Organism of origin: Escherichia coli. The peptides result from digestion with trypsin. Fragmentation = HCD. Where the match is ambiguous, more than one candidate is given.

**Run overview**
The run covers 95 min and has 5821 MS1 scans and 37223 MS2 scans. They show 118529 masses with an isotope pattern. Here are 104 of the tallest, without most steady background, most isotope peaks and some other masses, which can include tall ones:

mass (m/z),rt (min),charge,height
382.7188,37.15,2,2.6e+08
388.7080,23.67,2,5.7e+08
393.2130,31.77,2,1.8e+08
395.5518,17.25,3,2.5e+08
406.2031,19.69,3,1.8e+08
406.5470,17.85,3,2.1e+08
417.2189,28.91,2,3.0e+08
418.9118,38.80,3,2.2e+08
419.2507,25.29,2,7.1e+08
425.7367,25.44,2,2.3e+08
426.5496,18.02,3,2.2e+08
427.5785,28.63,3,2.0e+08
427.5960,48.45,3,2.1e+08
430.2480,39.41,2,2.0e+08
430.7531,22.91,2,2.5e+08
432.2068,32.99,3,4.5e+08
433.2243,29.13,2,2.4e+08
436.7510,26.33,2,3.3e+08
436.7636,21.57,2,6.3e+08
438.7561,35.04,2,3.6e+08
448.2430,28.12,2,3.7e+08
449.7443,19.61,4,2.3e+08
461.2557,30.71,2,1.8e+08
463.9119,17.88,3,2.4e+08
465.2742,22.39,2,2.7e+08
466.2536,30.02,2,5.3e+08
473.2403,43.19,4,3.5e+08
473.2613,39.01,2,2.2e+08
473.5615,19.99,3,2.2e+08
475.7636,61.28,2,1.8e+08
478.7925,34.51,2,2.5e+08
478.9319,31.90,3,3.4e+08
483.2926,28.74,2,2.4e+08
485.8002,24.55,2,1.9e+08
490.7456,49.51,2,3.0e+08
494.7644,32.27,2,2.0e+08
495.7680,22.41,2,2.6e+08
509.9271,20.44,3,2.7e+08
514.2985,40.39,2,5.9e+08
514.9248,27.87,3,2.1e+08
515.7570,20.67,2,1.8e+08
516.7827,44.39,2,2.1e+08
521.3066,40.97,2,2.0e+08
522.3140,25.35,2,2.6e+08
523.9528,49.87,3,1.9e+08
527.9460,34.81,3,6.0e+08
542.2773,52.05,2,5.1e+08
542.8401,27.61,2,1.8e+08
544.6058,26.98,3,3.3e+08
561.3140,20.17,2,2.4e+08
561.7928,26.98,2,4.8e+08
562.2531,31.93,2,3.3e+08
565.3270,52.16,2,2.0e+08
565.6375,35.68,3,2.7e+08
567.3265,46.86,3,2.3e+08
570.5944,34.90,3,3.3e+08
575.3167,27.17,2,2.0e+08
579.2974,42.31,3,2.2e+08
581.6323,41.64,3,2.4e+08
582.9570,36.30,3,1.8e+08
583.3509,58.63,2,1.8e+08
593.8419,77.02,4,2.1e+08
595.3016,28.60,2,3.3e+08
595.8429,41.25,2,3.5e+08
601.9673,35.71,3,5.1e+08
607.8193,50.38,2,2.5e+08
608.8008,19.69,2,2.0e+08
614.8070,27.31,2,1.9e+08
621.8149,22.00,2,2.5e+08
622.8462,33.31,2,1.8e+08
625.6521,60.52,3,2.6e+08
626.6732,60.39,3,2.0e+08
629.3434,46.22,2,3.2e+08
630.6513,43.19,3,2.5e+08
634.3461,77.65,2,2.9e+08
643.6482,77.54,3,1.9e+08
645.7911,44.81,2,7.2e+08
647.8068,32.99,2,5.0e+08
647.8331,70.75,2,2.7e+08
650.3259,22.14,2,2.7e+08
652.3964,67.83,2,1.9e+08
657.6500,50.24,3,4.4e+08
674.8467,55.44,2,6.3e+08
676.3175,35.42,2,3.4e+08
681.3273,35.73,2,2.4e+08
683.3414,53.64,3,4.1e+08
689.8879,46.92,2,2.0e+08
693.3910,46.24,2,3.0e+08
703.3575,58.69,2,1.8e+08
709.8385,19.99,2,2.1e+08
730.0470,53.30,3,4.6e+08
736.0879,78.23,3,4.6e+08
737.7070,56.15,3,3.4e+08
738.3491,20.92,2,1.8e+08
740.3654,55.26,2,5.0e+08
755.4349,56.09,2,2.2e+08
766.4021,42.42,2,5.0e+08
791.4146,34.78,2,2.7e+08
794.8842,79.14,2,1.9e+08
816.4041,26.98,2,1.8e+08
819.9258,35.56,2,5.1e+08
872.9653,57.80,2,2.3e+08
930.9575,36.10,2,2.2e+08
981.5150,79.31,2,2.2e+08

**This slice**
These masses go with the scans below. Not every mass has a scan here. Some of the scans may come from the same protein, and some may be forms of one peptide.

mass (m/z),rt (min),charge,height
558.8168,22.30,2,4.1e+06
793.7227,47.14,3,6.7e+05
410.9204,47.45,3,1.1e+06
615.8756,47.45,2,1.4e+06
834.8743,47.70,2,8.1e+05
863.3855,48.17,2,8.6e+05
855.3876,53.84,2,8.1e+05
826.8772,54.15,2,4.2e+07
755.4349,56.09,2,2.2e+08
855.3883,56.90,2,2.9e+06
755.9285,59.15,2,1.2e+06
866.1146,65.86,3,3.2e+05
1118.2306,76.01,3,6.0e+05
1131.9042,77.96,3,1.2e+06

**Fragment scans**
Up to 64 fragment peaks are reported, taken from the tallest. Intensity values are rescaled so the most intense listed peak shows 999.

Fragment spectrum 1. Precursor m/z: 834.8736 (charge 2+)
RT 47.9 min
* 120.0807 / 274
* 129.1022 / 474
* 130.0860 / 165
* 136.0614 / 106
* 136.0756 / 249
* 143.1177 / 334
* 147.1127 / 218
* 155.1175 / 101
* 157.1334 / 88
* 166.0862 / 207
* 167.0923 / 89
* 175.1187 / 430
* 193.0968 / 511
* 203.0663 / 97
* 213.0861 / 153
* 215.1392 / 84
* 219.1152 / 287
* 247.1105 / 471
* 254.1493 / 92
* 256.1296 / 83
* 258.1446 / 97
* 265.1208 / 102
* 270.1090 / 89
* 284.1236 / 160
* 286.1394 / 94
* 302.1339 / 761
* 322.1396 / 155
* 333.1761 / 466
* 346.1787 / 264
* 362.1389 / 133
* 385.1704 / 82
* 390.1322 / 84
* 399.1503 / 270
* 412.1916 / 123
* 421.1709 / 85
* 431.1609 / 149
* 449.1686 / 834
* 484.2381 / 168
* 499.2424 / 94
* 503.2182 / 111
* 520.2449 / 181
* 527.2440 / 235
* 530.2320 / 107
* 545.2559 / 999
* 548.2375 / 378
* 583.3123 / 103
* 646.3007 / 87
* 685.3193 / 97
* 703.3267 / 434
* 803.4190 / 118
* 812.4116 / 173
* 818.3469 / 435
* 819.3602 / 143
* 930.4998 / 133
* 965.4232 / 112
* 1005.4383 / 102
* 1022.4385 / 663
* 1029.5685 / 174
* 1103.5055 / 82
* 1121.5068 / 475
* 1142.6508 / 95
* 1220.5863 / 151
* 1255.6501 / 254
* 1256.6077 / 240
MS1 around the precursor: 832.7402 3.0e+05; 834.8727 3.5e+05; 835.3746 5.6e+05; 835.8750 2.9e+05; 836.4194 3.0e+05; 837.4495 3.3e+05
Peak labels:
  120.0807 Imm-F
  129.1022 y1-H2O
  130.0860 y1-NH3
  147.1127 y1
  203.0663 b2
  213.0861 internal-PD
  219.1152 internal-VM(+15.99)-CO
  247.1105 internal-VM(+15.99)
  256.1296 internal-GTP
  258.1446 y2-H2O
  270.1090 internal-PDG
  284.1236 b3-H2O
  302.1339 b3
  333.1761 y3
  346.1787 internal-VM(+15.99)V
  362.1389 internal-DVM(+15.99)
  385.1704 b4-CH4SO
  399.1503 internal-PDGE
  421.1709 a4
  431.1609 b4-H2O
  449.1686 b4
  484.2381 b5-CH4SO
  520.2449 a5
  527.2440 y5-H2O
  530.2320 b5-H2O
  545.2559 y5
  548.2375 b5
  646.3007 y6
  685.3193 y7-H2O
  703.3267 y7
  818.3469 y8
  965.4232 y9
  1005.4383 b10-H2O
  1022.4385 y10
  1103.5055 y11-H2O
  1121.5068 y11
  1220.5863 y12
Best candidate: SDVM(+15.99)VVGFDGTPDGEK - 0.99
Source protein: Ribose import binding protein RbsB (rbsB, P02925)

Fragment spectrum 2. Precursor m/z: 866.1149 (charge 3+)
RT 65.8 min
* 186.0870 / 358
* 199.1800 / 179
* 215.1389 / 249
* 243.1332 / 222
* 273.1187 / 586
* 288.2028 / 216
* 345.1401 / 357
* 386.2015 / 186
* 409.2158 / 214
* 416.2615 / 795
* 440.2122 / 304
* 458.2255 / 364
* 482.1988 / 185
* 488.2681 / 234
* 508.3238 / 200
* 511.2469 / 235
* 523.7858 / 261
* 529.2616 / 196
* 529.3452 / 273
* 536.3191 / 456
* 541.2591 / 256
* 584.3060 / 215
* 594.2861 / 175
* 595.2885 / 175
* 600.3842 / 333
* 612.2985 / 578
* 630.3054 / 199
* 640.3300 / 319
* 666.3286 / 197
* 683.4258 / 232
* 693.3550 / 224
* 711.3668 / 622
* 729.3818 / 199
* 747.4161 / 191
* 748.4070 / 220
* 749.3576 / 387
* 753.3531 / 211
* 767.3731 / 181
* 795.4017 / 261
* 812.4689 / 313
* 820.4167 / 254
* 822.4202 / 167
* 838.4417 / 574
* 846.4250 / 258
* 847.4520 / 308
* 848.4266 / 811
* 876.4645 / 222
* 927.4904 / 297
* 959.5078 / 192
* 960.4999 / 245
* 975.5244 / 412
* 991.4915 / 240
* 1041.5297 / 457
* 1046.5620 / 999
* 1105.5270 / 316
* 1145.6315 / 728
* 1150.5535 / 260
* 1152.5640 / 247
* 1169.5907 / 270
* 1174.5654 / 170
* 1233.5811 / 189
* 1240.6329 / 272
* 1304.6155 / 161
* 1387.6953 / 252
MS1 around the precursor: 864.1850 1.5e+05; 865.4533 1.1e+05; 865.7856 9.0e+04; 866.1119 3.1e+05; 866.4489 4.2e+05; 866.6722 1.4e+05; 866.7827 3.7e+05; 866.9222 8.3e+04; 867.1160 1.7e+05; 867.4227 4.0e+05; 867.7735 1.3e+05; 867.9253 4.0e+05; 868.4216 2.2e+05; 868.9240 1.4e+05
Peak labels:
  199.1800 a2
  288.2028 y2
  416.2615 y4
  440.2122 internal-PDVQ
  488.2681 b9(2+)
  508.3238 a5
  511.2469 internal-PDVQA
  523.7858 b10(2+)
  529.3452 y5
  536.3191 b5
  600.3842 y6
  747.4161 y7
  748.4070 b7
  767.3731 y14-NH3(2+)
  876.4645 y8
  927.4904 y9-CH4SO
  975.5244 b9
  991.4915 y9
  1041.5297 y10-CH4SO
  1046.5620 b10
  1105.5270 y10
  1145.6315 b11
  1169.5907 y11-CH4SO
  1233.5811 y11
  1240.6329 y12-CH4SO
  1304.6155 y12
  1387.6953 y13-CH4SO
Best candidate: LLTAHPDVQAVFAQNDEM(+15.99)ALGALR - 0.99
Source protein: Ribose import binding protein RbsB (rbsB, P02925)

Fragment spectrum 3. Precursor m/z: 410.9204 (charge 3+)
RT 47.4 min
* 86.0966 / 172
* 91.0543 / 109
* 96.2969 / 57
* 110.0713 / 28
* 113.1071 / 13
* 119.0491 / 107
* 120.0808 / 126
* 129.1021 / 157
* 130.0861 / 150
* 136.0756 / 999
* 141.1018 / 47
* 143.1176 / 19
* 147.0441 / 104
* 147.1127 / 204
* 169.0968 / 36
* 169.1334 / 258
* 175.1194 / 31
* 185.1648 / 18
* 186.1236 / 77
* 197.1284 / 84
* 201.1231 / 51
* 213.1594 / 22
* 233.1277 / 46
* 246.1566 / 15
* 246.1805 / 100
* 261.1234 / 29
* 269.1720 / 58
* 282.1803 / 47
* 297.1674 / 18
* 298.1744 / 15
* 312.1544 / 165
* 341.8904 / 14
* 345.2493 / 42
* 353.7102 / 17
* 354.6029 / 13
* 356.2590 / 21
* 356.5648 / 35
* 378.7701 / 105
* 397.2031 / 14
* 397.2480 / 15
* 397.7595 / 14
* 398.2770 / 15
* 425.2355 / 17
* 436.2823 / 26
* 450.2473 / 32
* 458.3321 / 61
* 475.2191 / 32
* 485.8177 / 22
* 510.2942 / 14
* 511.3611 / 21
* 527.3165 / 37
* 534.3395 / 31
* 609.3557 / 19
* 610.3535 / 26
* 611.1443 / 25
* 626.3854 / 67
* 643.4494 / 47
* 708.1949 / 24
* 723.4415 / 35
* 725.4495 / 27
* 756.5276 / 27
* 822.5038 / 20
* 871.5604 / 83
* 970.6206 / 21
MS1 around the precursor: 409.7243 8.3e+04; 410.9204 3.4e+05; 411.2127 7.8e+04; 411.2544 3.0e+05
Peak labels:
  86.0966 Imm-L/I
  129.1021 y1-H2O
  130.0861 y1-NH3
  136.0756 Imm-Y
  147.1127 y1
  169.1334 internal-PV-CO
  185.1648 internal-LV-CO
  197.1284 internal-PV
  213.1594 internal-LV
  233.1277 a2
  246.1805 y2
  261.1234 b2
  312.1544 internal-PVD
  345.2493 y3
  356.5648 y9(3+)
  378.7701 y6(2+)
  398.2770 internal-K(+57.02)LV
  425.2355 internal-PVDL
  436.2823 y7(2+)
  458.3321 y4
  475.2191 b4
  485.8177 y8(2+)
  511.3611 internal-LK(+57.02)LV
  527.3165 internal-DLK(+57.02)L
  534.3395 y9(2+)
  610.3535 internal-PVDLK(+57.02)
  643.4494 y5
  723.4415 internal-PVDLK(+57.02)L
  756.5276 y6
  871.5604 y7
  970.6206 y8
Best candidate: YPVDLK(+57.02)LVVK - 0.90
Source protein: Ribose import binding protein RbsB (rbsB, P02925)

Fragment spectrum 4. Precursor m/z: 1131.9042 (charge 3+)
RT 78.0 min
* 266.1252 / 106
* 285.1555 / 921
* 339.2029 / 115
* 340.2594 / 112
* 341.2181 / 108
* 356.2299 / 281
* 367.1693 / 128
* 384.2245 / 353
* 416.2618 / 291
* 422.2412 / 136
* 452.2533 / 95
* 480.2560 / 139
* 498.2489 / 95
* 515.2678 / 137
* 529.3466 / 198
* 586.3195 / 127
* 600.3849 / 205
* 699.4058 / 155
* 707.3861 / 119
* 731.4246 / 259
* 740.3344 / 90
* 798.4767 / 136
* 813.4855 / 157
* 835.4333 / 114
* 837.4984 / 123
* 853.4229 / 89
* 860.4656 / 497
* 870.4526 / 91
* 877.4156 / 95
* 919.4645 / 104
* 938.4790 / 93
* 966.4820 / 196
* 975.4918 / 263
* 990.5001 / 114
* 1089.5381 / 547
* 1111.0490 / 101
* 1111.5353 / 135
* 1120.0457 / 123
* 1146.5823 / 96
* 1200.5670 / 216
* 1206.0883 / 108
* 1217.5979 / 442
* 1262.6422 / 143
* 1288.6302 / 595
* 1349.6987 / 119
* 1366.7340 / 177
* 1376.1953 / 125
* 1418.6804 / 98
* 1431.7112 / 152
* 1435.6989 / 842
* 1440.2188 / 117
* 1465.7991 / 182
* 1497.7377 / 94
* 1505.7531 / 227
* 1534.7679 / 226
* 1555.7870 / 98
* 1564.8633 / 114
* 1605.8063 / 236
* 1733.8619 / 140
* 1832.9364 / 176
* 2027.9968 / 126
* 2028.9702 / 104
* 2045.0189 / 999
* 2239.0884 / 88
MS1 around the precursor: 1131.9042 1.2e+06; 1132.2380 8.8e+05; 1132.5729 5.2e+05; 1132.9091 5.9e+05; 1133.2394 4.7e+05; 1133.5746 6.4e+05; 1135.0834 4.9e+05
Relative to scan 2, this peptide measures about 797.37 Da heavier. Recurring here: that scan's y4, y5 and y6.
Peak labels:
  266.1252 internal-AH(+57.02)
  285.1555 b3
  341.2181 internal-NLL
  356.2299 a4
  384.2245 b4
  416.2618 y4
  480.2560 internal-LTAH(+57.02)
  515.2678 b5
  529.3466 y5
  600.3849 y6
  731.4246 y7
  740.3344 b7-NH3
  853.4229 b8-NH3
  860.4656 y8
  870.4526 b8
  975.4918 y9
  1089.5381 y10
  1111.0490 y20-H2O(2+)
  1111.5353 y20-NH3(2+)
  1120.0457 y20(2+)
  1200.5670 y11-NH3
  1206.0883 y22(2+)
  1217.5979 y11
  1262.6422 y23(2+)
  1288.6302 y12
  1349.6987 b12
  1376.1953 y25(2+)
  1418.6804 y13-NH3
  1431.7112 y26-NH3(2+)
  1435.6989 y13
  1440.2188 y26(2+)
  1505.7531 y27(2+)
  1534.7679 y14
  1605.8063 y15
  1733.8619 y16
  1832.9364 y17
  2027.9968 y19-NH3
  2045.0189 y19
  2239.0884 y20
Best candidate: GLNVMQNLLTAH(+57.02)PDVQAVFAQNDEMALGALR - 0.90
Source protein: Ribose import binding protein RbsB (rbsB, P02925)

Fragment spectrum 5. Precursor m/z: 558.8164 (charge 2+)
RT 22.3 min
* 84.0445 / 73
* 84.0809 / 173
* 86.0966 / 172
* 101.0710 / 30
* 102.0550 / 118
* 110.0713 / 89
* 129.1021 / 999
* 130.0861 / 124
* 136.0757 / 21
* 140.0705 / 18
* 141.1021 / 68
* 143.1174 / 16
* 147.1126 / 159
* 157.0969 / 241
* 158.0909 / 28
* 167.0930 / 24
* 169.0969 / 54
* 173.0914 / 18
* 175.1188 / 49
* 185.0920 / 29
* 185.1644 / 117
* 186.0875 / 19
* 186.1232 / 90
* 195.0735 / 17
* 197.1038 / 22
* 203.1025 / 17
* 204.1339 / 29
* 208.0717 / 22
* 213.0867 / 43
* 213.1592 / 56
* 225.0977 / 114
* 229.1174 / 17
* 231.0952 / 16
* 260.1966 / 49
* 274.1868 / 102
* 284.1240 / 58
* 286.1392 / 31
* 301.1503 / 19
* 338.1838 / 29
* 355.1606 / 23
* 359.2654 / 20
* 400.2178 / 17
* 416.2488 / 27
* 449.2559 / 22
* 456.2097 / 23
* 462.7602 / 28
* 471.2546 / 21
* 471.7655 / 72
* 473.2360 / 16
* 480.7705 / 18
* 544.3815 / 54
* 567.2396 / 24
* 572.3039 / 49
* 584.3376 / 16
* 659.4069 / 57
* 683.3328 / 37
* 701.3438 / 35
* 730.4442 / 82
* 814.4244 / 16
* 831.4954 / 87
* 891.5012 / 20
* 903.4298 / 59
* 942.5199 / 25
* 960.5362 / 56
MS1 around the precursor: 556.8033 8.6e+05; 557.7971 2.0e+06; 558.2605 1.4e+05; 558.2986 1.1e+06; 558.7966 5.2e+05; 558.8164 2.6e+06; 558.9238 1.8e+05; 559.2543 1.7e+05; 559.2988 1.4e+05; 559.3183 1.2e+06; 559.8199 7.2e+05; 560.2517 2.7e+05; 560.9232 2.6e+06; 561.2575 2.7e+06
Peak labels:
  84.0445 Imm-E-H2O
  84.0809 Imm-K-NH3
  86.0966 Imm-L/I
  102.0550 Imm-E
  129.1021 a2
  130.0861 y1-NH3
  147.1126 y1
  157.0969 b2
  173.0914 internal-TA
  185.1644 internal-VL-CO
  203.1025 internal-ET-CO
  213.0867 internal-ET-H2O
  213.1592 internal-VL
  229.1174 internal-VE
  231.0952 internal-ET
  260.1966 y2
  286.1392 b3
  301.1503 internal-DK(+57.02)
  359.2654 y3
  400.2178 internal-DK(+57.02)V
  416.2488 y7(2+)
  471.2546 internal-ADK(+57.02)V
  471.7655 y8-H2O(2+)
  473.2360 internal-TADK(+57.02)
  480.7705 y8(2+)
  544.3815 y4
  659.4069 y5
  730.4442 y6
  831.4954 y7
  942.5199 y8-H2O
  960.5362 y8
Best candidate: GVETADK(+57.02)VLK - 0.70
Source protein: Ribose import binding protein RbsB (rbsB, P02925), if the peptide is right

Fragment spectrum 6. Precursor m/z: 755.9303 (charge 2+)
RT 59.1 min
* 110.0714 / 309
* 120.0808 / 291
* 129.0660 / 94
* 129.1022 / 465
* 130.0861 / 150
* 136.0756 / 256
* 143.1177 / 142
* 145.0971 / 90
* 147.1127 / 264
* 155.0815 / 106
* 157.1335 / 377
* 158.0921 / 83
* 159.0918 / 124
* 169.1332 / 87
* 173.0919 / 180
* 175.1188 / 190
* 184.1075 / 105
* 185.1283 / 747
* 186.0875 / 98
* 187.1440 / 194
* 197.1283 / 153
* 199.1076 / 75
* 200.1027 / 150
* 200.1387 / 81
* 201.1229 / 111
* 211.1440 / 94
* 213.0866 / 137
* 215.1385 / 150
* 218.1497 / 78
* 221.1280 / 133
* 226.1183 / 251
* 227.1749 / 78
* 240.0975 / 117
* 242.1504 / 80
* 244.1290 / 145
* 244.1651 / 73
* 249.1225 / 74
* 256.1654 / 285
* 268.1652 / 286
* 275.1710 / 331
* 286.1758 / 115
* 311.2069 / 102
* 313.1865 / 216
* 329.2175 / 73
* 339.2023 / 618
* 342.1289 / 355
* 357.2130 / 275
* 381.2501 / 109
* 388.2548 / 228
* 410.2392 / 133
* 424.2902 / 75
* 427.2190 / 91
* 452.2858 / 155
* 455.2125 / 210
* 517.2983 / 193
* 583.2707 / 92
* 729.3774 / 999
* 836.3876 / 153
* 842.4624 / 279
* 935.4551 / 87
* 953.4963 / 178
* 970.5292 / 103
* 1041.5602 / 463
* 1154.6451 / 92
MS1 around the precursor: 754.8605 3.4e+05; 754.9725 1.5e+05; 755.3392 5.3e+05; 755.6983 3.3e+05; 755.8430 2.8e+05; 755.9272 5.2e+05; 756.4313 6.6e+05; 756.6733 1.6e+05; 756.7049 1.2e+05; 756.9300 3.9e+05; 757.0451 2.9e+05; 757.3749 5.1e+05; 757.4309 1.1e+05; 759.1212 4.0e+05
Peak labels:
  129.0660 internal-GA
  129.1022 y1-H2O
  130.0861 y1-NH3
  145.0971 internal-AT-CO
  147.1127 y1
  155.0815 internal-AT-H2O
  157.1335 a2
  173.0919 internal-AT
  185.1283 b2
  187.1440 internal-TI-CO
  197.1283 internal-TI-H2O
  200.1027 internal-AQ
  200.1387 y2-H2O
  201.1229 y2-NH3
  211.1440 internal-LP
  213.0866 internal-PD
  215.1385 internal-TI
  218.1497 y2
  226.1183 internal-AAT-H2O
  242.1504 internal-QL
  244.1290 internal-AAT
  256.1654 b3
  268.1652 internal-ATI-H2O
  275.1710 y3
  286.1758 internal-ATI
  313.1865 internal-IAQ
  329.2175 a4
  339.2023 b4-H2O
  342.1289 internal-PDQ(+0.98)
  357.2130 b4
  388.2548 y4
  410.2392 internal-AQLP
  452.2858 b5-H2O
  455.2125 internal-LPDQ(+0.98)
  517.2983 y5
  583.2707 internal-PDQ(+0.98)IGA
  729.3774 y7
  842.4624 y8
  953.4963 y9-NH3
  1041.5602 y10
  1154.6451 y11
Best candidate: LAATIAQLPDQ(+0.98)IGAK - 0.99
Source protein: Ribose import binding protein RbsB (rbsB, P02925)

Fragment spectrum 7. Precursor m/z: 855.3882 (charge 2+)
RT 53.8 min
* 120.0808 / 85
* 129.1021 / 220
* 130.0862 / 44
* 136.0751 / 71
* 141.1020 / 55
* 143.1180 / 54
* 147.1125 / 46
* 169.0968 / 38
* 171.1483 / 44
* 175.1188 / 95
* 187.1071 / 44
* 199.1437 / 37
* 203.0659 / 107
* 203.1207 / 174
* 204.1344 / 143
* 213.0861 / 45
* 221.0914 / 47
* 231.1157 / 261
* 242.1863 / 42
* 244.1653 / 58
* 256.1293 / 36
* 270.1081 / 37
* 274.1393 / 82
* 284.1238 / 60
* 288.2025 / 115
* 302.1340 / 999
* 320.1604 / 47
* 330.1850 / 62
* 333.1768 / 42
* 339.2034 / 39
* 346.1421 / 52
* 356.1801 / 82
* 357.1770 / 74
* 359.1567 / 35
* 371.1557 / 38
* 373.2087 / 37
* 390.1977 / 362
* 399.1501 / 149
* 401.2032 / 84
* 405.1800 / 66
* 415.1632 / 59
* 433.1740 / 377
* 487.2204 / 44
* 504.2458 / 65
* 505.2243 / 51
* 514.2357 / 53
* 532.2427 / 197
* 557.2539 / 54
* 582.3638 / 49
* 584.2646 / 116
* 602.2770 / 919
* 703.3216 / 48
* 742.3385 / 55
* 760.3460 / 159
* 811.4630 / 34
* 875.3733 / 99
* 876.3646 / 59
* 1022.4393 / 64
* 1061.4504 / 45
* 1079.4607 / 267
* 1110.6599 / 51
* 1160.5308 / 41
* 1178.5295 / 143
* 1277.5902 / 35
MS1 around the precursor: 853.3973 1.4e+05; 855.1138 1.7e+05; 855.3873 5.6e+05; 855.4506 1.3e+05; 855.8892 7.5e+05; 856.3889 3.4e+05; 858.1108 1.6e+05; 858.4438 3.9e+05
Against scan 1, this peptide measures about 41.03 Da heavier. Recurring here: that scan's b2, b3 and y1.
Peak labels:
  120.0808 Imm-F
  129.1021 y1-H2O
  130.0862 y1-NH3
  147.1125 y1
  171.1483 internal-VV-CO
  199.1437 internal-VV
  203.0659 b2
  203.1207 internal-VM-CO
  213.0861 internal-PD
  231.1157 internal-VM
  256.1293 internal-GTP
  270.1081 internal-PDG
  274.1393 a3
  284.1238 b3-H2O
  302.1340 b3
  330.1850 internal-VMV
  333.1768 y2
  346.1421 internal-DVM
  371.1557 internal-DGTP
  390.1977 y3
  405.1800 a4
  415.1632 b4-H2O
  433.1740 b4
  504.2458 a5
  505.2243 y4
  514.2357 b5-H2O
  532.2427 b5
  584.2646 y5-H2O
  602.2770 y5
  703.3216 y6
  742.3385 y7-H2O
  760.3460 y7
  875.3733 y8
  1022.4393 y9
  1061.4504 y10-H2O
  1079.4607 y10
  1178.5295 y11
  1277.5902 y12
Best candidate: SDVMVVGFDGTPDGE(+57.02)K - 0.65 or SDVMVVGFDGTPDGEK(+57.02) - 0.05
Positional isomers that this scan does not fully resolve.
Source protein: Ribose import binding protein RbsB (rbsB, P02925), if the peptide is right

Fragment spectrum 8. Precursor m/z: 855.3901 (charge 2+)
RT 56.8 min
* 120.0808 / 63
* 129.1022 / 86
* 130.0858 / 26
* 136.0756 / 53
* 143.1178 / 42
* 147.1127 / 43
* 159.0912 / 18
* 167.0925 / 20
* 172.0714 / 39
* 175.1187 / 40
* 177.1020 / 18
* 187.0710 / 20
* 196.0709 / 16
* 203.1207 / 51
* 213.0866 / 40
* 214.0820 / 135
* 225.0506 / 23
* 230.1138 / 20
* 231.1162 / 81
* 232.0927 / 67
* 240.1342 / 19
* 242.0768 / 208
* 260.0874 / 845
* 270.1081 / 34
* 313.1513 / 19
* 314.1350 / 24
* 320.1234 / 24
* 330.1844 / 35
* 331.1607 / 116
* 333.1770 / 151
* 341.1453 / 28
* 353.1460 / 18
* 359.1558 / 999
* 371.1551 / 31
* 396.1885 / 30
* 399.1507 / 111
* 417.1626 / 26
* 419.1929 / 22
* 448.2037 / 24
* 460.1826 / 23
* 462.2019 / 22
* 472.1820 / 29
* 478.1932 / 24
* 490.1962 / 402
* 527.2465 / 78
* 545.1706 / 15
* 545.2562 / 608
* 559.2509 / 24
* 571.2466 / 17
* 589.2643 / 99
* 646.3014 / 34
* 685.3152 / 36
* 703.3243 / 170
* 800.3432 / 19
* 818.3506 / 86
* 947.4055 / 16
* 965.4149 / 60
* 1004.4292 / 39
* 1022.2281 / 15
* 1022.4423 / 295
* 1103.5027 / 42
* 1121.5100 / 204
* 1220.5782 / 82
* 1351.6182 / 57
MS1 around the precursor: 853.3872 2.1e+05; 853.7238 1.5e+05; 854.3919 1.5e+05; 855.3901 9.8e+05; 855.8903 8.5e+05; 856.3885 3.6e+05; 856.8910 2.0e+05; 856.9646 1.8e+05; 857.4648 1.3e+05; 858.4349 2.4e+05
Relative to scan 1, this peptide measures about 41.03 Da heavier. The peaks in common include scan 1's y5, y6, y7, y8, y9, y10, y11 and y12. Shifted by that mass: scan 1's b4 to 490.1962, b5 to 589.2643.
Peak labels:
  120.0808 Imm-F
  129.1022 y1-H2O
  130.0858 y1-NH3
  147.1127 y1
  187.0710 internal-GE
  203.1207 internal-VM-CO
  213.0866 internal-PD
  231.1162 internal-VM
  232.0927 a2
  242.0768 b2-H2O
  260.0874 b2
  270.1081 internal-PDG
  314.1350 internal-TPD
  320.1234 internal-GFD
  330.1844 internal-VMV
  331.1607 a3
  333.1770 y3
  341.1453 b3-H2O
  359.1558 b3
  371.1551 internal-DGTP
  399.1507 internal-PDGE
  419.1929 internal-VGFD
  448.2037 y4
  462.2019 a4
  472.1820 b4-H2O
  490.1962 b4
  527.2465 y5-H2O
  545.2562 y5
  589.2643 b5
  646.3014 y6
  685.3152 y7-H2O
  703.3243 y7
  800.3432 y8-H2O
  818.3506 y8
  947.4055 y9-H2O
  965.4149 y9
  1004.4292 y10-H2O
  1022.4423 y10
  1103.5027 y11-H2O
  1121.5100 y11
  1220.5782 y12
  1351.6182 y13
Best candidate: (+57.02)-SDVMVVGFDGTPDGEK - 0.75
Source protein: Ribose import binding protein RbsB (rbsB, P02925), if the peptide is right

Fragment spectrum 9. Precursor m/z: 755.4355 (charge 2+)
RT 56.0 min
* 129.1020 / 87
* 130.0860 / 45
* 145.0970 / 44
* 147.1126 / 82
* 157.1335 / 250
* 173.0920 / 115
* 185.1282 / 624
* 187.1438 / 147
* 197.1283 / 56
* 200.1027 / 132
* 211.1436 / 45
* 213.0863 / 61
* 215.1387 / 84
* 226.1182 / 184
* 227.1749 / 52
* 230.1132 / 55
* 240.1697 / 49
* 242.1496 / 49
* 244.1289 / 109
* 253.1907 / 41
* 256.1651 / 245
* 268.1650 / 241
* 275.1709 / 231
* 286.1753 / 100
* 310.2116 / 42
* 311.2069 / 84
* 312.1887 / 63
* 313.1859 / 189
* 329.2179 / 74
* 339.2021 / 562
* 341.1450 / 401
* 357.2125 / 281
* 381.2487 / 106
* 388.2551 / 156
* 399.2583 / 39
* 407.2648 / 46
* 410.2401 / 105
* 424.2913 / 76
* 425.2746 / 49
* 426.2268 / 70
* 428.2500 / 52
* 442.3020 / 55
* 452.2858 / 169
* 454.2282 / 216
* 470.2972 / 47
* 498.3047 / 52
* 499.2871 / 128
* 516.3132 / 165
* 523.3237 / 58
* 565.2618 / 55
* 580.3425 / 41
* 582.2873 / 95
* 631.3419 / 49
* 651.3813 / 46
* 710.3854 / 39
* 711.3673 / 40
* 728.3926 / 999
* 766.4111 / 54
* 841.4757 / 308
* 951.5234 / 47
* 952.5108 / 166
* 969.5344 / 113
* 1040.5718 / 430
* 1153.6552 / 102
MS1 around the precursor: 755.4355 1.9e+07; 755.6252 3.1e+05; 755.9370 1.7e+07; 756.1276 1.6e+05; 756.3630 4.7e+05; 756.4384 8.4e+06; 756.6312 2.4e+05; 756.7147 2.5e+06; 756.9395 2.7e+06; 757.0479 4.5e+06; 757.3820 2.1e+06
Compared with scan 6, this peptide measures about 0.99 Da lighter. The peaks in common include that scan's b2, b3, b4, y1, y3 and y4. Shifted by that mass: scan 6's y5 to 516.3132, y7 to 728.3926, y8 to 841.4757, y10 to 1040.5718, y11 to 1153.6552.
Peak labels:
  129.1020 y1-H2O
  130.0860 y1-NH3
  145.0970 internal-AT-CO
  147.1126 y1
  157.1335 a2
  173.0920 internal-AT
  185.1282 b2
  187.1438 internal-TI-CO
  197.1283 internal-TI-H2O
  200.1027 internal-AQ
  211.1436 internal-LP
  213.0863 internal-PD
  215.1387 internal-TI
  226.1182 internal-AAT-H2O
  242.1496 internal-QL
  244.1289 internal-AAT
  256.1651 b3
  268.1650 internal-ATI-H2O
  275.1709 y3
  286.1753 internal-ATI
  313.1859 internal-IAQ
  329.2179 a4
  339.2021 b4-H2O
  341.1450 internal-PDQ
  357.2125 b4
  388.2551 y4
  410.2401 internal-AQLP
  442.3020 a5
  452.2858 b5-H2O
  454.2282 internal-QLPD
  470.2972 b5
  499.2871 y5-NH3
  516.3132 y5
  523.3237 b6-H2O
  582.2873 internal-PDQIGA
  631.3419 y6
  651.3813 b7-H2O
  710.3854 y7-H2O
  711.3673 y7-NH3
  728.3926 y7
  841.4757 y8
  951.5234 y9-H2O
  952.5108 y9-NH3
  969.5344 y9
  1040.5718 y10
  1153.6552 y11
Best candidate: LAATIAQLPDQIGAK - 0.99
Source protein: Ribose import binding protein RbsB (rbsB, P02925)

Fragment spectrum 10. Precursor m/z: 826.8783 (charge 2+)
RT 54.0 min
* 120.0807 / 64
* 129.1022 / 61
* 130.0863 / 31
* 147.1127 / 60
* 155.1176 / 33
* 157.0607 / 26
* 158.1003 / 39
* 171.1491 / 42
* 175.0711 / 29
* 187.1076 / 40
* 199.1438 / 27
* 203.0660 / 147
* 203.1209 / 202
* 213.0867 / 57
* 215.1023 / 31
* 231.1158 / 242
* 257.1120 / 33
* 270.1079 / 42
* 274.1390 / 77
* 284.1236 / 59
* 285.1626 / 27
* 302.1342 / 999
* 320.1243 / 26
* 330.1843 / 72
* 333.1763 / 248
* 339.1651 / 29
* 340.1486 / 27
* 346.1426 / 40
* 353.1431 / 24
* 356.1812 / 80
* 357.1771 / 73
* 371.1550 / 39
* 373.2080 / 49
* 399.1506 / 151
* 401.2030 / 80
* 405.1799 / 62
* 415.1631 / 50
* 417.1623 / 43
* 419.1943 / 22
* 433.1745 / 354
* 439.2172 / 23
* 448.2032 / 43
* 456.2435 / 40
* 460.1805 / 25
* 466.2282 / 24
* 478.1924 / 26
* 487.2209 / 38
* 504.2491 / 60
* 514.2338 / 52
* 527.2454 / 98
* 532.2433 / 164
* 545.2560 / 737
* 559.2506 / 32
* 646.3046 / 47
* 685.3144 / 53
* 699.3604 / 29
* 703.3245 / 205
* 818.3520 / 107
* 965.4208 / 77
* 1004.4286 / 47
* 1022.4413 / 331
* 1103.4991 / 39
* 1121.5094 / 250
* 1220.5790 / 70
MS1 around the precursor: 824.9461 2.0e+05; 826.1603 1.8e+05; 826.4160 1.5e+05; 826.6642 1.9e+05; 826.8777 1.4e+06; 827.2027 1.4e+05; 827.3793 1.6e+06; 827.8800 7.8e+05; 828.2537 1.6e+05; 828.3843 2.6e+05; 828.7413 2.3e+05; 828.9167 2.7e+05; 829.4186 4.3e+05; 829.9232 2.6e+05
Relative to scan 1, the neutral mass is about 15.99 Da lighter. Shared peaks include that scan's y5, y6, y7, y8, y9, y10, y11 and y12. Moved by the same mass: scan 1's b4 to 433.1745, b5 to 532.2433.
Peak labels:
  120.0807 Imm-F
  129.1022 y1-H2O
  130.0863 y1-NH3
  147.1127 y1
  171.1491 internal-VV-CO
  175.0711 a2
  187.1076 internal-DV-CO
  199.1438 internal-VV
  203.0660 b2
  203.1209 internal-VM-CO
  213.0867 internal-PD
  215.1023 internal-DV
  231.1158 internal-VM
  270.1079 internal-PDG
  274.1390 a3
  284.1236 b3-H2O
  302.1342 b3
  320.1243 internal-GFD
  330.1843 internal-VMV
  333.1763 y3
  346.1426 internal-DVM
  371.1550 internal-DGTP
  399.1506 internal-PDGE
  405.1799 a4
  415.1631 b4-H2O
  419.1943 internal-VGFD
  433.1745 b4
  448.2032 y4
  504.2491 a5
  514.2338 b5-H2O
  527.2454 y5-H2O
  532.2433 b5
  545.2560 y5
  646.3046 y6
  685.3144 y7-H2O
  703.3245 y7
  818.3520 y8
  965.4208 y9
  1004.4286 y10-H2O
  1022.4413 y10
  1103.4991 y11-H2O
  1121.5094 y11
  1220.5790 y12
Best candidate: SDVMVVGFDGTPDGEK - 0.99
Source protein: Ribose import binding protein RbsB (rbsB, P02925)

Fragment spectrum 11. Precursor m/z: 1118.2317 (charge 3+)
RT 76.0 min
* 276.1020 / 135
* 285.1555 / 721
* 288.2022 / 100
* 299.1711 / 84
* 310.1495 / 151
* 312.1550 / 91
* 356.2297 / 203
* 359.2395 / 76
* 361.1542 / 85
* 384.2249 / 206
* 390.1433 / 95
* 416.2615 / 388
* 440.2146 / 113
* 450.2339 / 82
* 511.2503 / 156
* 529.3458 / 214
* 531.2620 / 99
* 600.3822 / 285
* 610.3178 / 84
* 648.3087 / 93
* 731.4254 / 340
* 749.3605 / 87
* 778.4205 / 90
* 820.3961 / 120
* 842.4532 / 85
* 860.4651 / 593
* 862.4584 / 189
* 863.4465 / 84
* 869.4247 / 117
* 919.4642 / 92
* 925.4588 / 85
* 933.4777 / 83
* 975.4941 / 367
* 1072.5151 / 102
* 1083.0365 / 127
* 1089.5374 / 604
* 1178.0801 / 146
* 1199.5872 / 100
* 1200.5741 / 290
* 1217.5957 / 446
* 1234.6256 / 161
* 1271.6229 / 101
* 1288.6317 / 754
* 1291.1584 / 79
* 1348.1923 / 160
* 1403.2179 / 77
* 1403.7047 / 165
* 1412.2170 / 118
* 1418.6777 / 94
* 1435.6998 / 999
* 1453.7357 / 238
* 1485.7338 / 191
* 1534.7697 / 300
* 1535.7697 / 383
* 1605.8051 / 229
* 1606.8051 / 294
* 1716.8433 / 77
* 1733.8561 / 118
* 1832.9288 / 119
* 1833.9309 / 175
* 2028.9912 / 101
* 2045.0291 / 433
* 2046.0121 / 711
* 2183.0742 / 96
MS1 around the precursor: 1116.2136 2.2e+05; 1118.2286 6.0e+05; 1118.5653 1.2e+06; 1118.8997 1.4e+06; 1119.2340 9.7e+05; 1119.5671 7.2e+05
Against scan 4, this peptide measures about 41.02 Da lighter. Recurring here: that scan's y11, y12, y13, y14, y15, y16, y17 and y19.
Peak labels:
  276.1020 internal-M(+15.99)Q
  285.1555 b3
  288.2022 y2
  299.1711 internal-VQA
  310.1495 internal-TAH
  312.1550 internal-PDV
  356.2297 a4
  359.2395 y3
  361.1542 internal-NVM(+15.99)
  384.2249 b4
  390.1433 internal-M(+15.99)QN
  416.2615 y4
  440.2146 internal-PDVQ
  511.2503 internal-PDVQA
  529.3458 y5
  531.2620 b5
  600.3822 y6
  610.3178 internal-PDVQAV
  731.4254 y7
  842.4532 y8-H2O
  860.4651 y8
  869.4247 b8-NH3
  975.4941 y9
  1072.5151 y10-NH3
  1089.5374 y10
  1199.5872 y11-H2O
  1200.5741 y11-NH3
  1217.5957 y11
  1288.6317 y12
  1418.6777 y13-NH3
  1435.6998 y13
  1534.7697 y14
  1535.7697 y14 M+1
  1605.8051 y15
  1606.8051 y15 M+1
  1716.8433 y16-NH3
  1733.8561 y16
  1832.9288 y17
  1833.9309 y17 M+1
  2045.0291 y19
Best candidate: GLNVM(+15.99)QNLLTAHPDVQAVFAQNDEMALGALR - 0.99
Source protein: Ribose import binding protein RbsB (rbsB, P02925)

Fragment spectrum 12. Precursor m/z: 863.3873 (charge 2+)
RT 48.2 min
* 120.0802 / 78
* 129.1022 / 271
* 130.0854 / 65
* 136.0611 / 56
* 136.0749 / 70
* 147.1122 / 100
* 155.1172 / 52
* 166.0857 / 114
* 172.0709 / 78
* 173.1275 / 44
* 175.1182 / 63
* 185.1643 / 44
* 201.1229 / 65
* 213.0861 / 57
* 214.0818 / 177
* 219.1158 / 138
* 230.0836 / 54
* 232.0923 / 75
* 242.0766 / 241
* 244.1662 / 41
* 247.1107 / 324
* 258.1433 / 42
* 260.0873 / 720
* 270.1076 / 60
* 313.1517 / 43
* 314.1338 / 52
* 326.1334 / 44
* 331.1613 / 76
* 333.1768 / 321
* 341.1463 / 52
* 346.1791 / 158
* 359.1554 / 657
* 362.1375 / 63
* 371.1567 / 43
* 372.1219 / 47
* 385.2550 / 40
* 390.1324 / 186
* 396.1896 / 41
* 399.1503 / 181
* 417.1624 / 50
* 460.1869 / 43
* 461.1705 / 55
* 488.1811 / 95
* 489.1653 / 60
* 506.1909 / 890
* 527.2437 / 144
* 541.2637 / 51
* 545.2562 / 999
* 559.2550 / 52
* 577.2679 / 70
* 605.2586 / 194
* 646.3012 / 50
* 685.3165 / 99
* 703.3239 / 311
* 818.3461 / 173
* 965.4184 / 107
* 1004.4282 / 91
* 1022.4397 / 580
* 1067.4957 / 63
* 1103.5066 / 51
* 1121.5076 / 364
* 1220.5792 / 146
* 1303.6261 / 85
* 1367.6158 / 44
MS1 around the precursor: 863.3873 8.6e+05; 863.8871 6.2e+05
Against scan 1, the neutral mass is about 57.03 Da heavier. Shared peaks include that scan's y5, y6, y7, y8, y9, y10, y11 and y12. Shifted by that mass: that scan's b2 to 260.0873, b3 to 359.1554, b4 to 506.1909, b5 to 605.2586.
Peak labels:
  120.0802 Imm-F
  129.1022 y1-H2O
  130.0854 y1-NH3
  147.1122 y1
  213.0861 internal-PD
  219.1158 internal-VM(+15.99)-CO
  232.0923 a2
  242.0766 b2-H2O
  247.1107 internal-VM(+15.99)
  258.1433 y2-H2O
  260.0873 b2
  270.1076 internal-PDG
  314.1338 internal-TPD
  331.1613 a3
  333.1768 y3
  341.1463 b3-H2O
  346.1791 internal-VM(+15.99)V
  359.1554 b3
  362.1375 internal-DVM(+15.99)
  371.1567 internal-DGTP
  399.1503 internal-PDGE
  488.1811 b4-H2O
  506.1909 b4
  527.2437 y5-H2O
  541.2637 b5-CH4SO
  545.2562 y5
  577.2679 a5
  605.2586 b5
  646.3012 y6
  685.3165 y7-H2O
  703.3239 y7
  818.3461 y8
  965.4184 y9
  1004.4282 y10-H2O
  1022.4397 y10
  1103.5066 y11-H2O
  1121.5076 y11
  1220.5792 y12
  1367.6158 y13
Best candidate: (+57.02)-SDVM(+15.99)VVGFDGTPDGEK - 0.70
Source protein: Ribose import binding protein RbsB (rbsB, P02925), if the peptide is right

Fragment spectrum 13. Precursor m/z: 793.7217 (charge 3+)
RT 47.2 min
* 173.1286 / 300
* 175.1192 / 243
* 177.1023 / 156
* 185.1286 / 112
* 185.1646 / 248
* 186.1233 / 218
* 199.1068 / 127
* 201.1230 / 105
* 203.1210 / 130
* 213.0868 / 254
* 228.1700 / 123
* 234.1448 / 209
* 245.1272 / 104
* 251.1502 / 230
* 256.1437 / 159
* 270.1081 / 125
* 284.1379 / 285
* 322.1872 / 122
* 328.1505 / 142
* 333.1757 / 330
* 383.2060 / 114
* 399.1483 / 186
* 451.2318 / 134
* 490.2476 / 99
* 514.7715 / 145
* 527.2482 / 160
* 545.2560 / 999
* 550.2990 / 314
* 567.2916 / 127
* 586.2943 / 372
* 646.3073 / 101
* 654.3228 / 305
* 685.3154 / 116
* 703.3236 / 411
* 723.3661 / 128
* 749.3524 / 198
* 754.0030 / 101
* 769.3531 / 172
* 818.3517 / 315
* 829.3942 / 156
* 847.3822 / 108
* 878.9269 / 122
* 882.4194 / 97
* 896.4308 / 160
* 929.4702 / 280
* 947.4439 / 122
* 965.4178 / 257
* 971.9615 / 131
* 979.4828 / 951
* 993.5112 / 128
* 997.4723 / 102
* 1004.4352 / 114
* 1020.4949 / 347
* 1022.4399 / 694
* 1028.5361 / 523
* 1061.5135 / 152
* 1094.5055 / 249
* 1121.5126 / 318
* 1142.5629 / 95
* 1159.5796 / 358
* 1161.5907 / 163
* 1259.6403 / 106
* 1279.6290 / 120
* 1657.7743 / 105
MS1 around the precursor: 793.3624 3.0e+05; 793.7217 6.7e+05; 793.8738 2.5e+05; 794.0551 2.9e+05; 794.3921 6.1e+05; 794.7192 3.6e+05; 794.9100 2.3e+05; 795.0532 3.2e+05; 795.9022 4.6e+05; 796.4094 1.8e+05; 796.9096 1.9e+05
Peak labels:
  185.1286 b2
  270.1081 internal-PDG
  333.1757 y3
  399.1483 internal-PDGE
  514.7715 b10(2+)
  527.2482 y5-H2O
  545.2560 y5
  646.3073 y6
  685.3154 y7-H2O
  703.3236 y7
  818.3517 y8
  929.4702 b9
  965.4178 y9
  1004.4352 y10-H2O
  1022.4399 y10
  1028.5361 b10
  1121.5126 y11
  1142.5629 b11-NH3
  1159.5796 b11
Best candidate: ALQTAGK(+57.02)SDVMVVGFDGTPDGEK - 0.40 or ALQTAGKSD(+57.02)VMVVGFDGTPDGEK - 0.20 or (+57.02)-ALQTAGKSDVMVVGFDGTPDGEK - 0.15
Positional isomers that this scan does not fully resolve.
Source protein: Ribose import binding protein RbsB (rbsB, P02925), if the peptide is right

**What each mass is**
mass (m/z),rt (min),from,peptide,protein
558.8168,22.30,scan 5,GVETADK(+57.02)VLK (uncertain),"rbsB, if the peptide is right"
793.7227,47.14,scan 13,ALQTAGK(+57.02)SDVMVVGFDGTPDGEK (only a guess),"rbsB, if the peptide is right"
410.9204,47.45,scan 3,YPVDLK(+57.02)LVVK,rbsB
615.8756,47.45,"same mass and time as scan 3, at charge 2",YPVDLK(+57.02)LVVK,rbsB
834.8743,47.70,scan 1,SDVM(+15.99)VVGFDGTPDGEK,rbsB
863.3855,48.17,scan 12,(+57.02)-SDVM(+15.99)VVGFDGTPDGEK (uncertain),"rbsB, if the peptide is right"
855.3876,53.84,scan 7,SDVMVVGFDGTPDGE(+57.02)K (uncertain),"rbsB, if the peptide is right"
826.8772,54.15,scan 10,SDVMVVGFDGTPDGEK,rbsB
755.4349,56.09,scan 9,LAATIAQLPDQIGAK,rbsB
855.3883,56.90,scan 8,(+57.02)-SDVMVVGFDGTPDGEK (uncertain),"rbsB, if the peptide is right"
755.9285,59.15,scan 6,LAATIAQLPDQ(+0.98)IGAK,rbsB
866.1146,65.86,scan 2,LLTAHPDVQAVFAQNDEM(+15.99)ALGALR,rbsB
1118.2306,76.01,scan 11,GLNVM(+15.99)QNLLTAHPDVQAVFAQNDEMALGALR,rbsB
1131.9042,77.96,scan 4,GLNVMQNLLTAH(+57.02)PDVQAVFAQNDEMALGALR,rbsB

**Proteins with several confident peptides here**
- Scans 1, 2, 3, 4, 6, 9, 10 and 11: 5 peptides of Ribose import binding protein RbsB (rbsB, P02925). These scans cover residues 194-224, 232-247, 254-268 and 286-295 of its 296 residues. Scans 5, 7, 8, 12 and 13 may belong here too.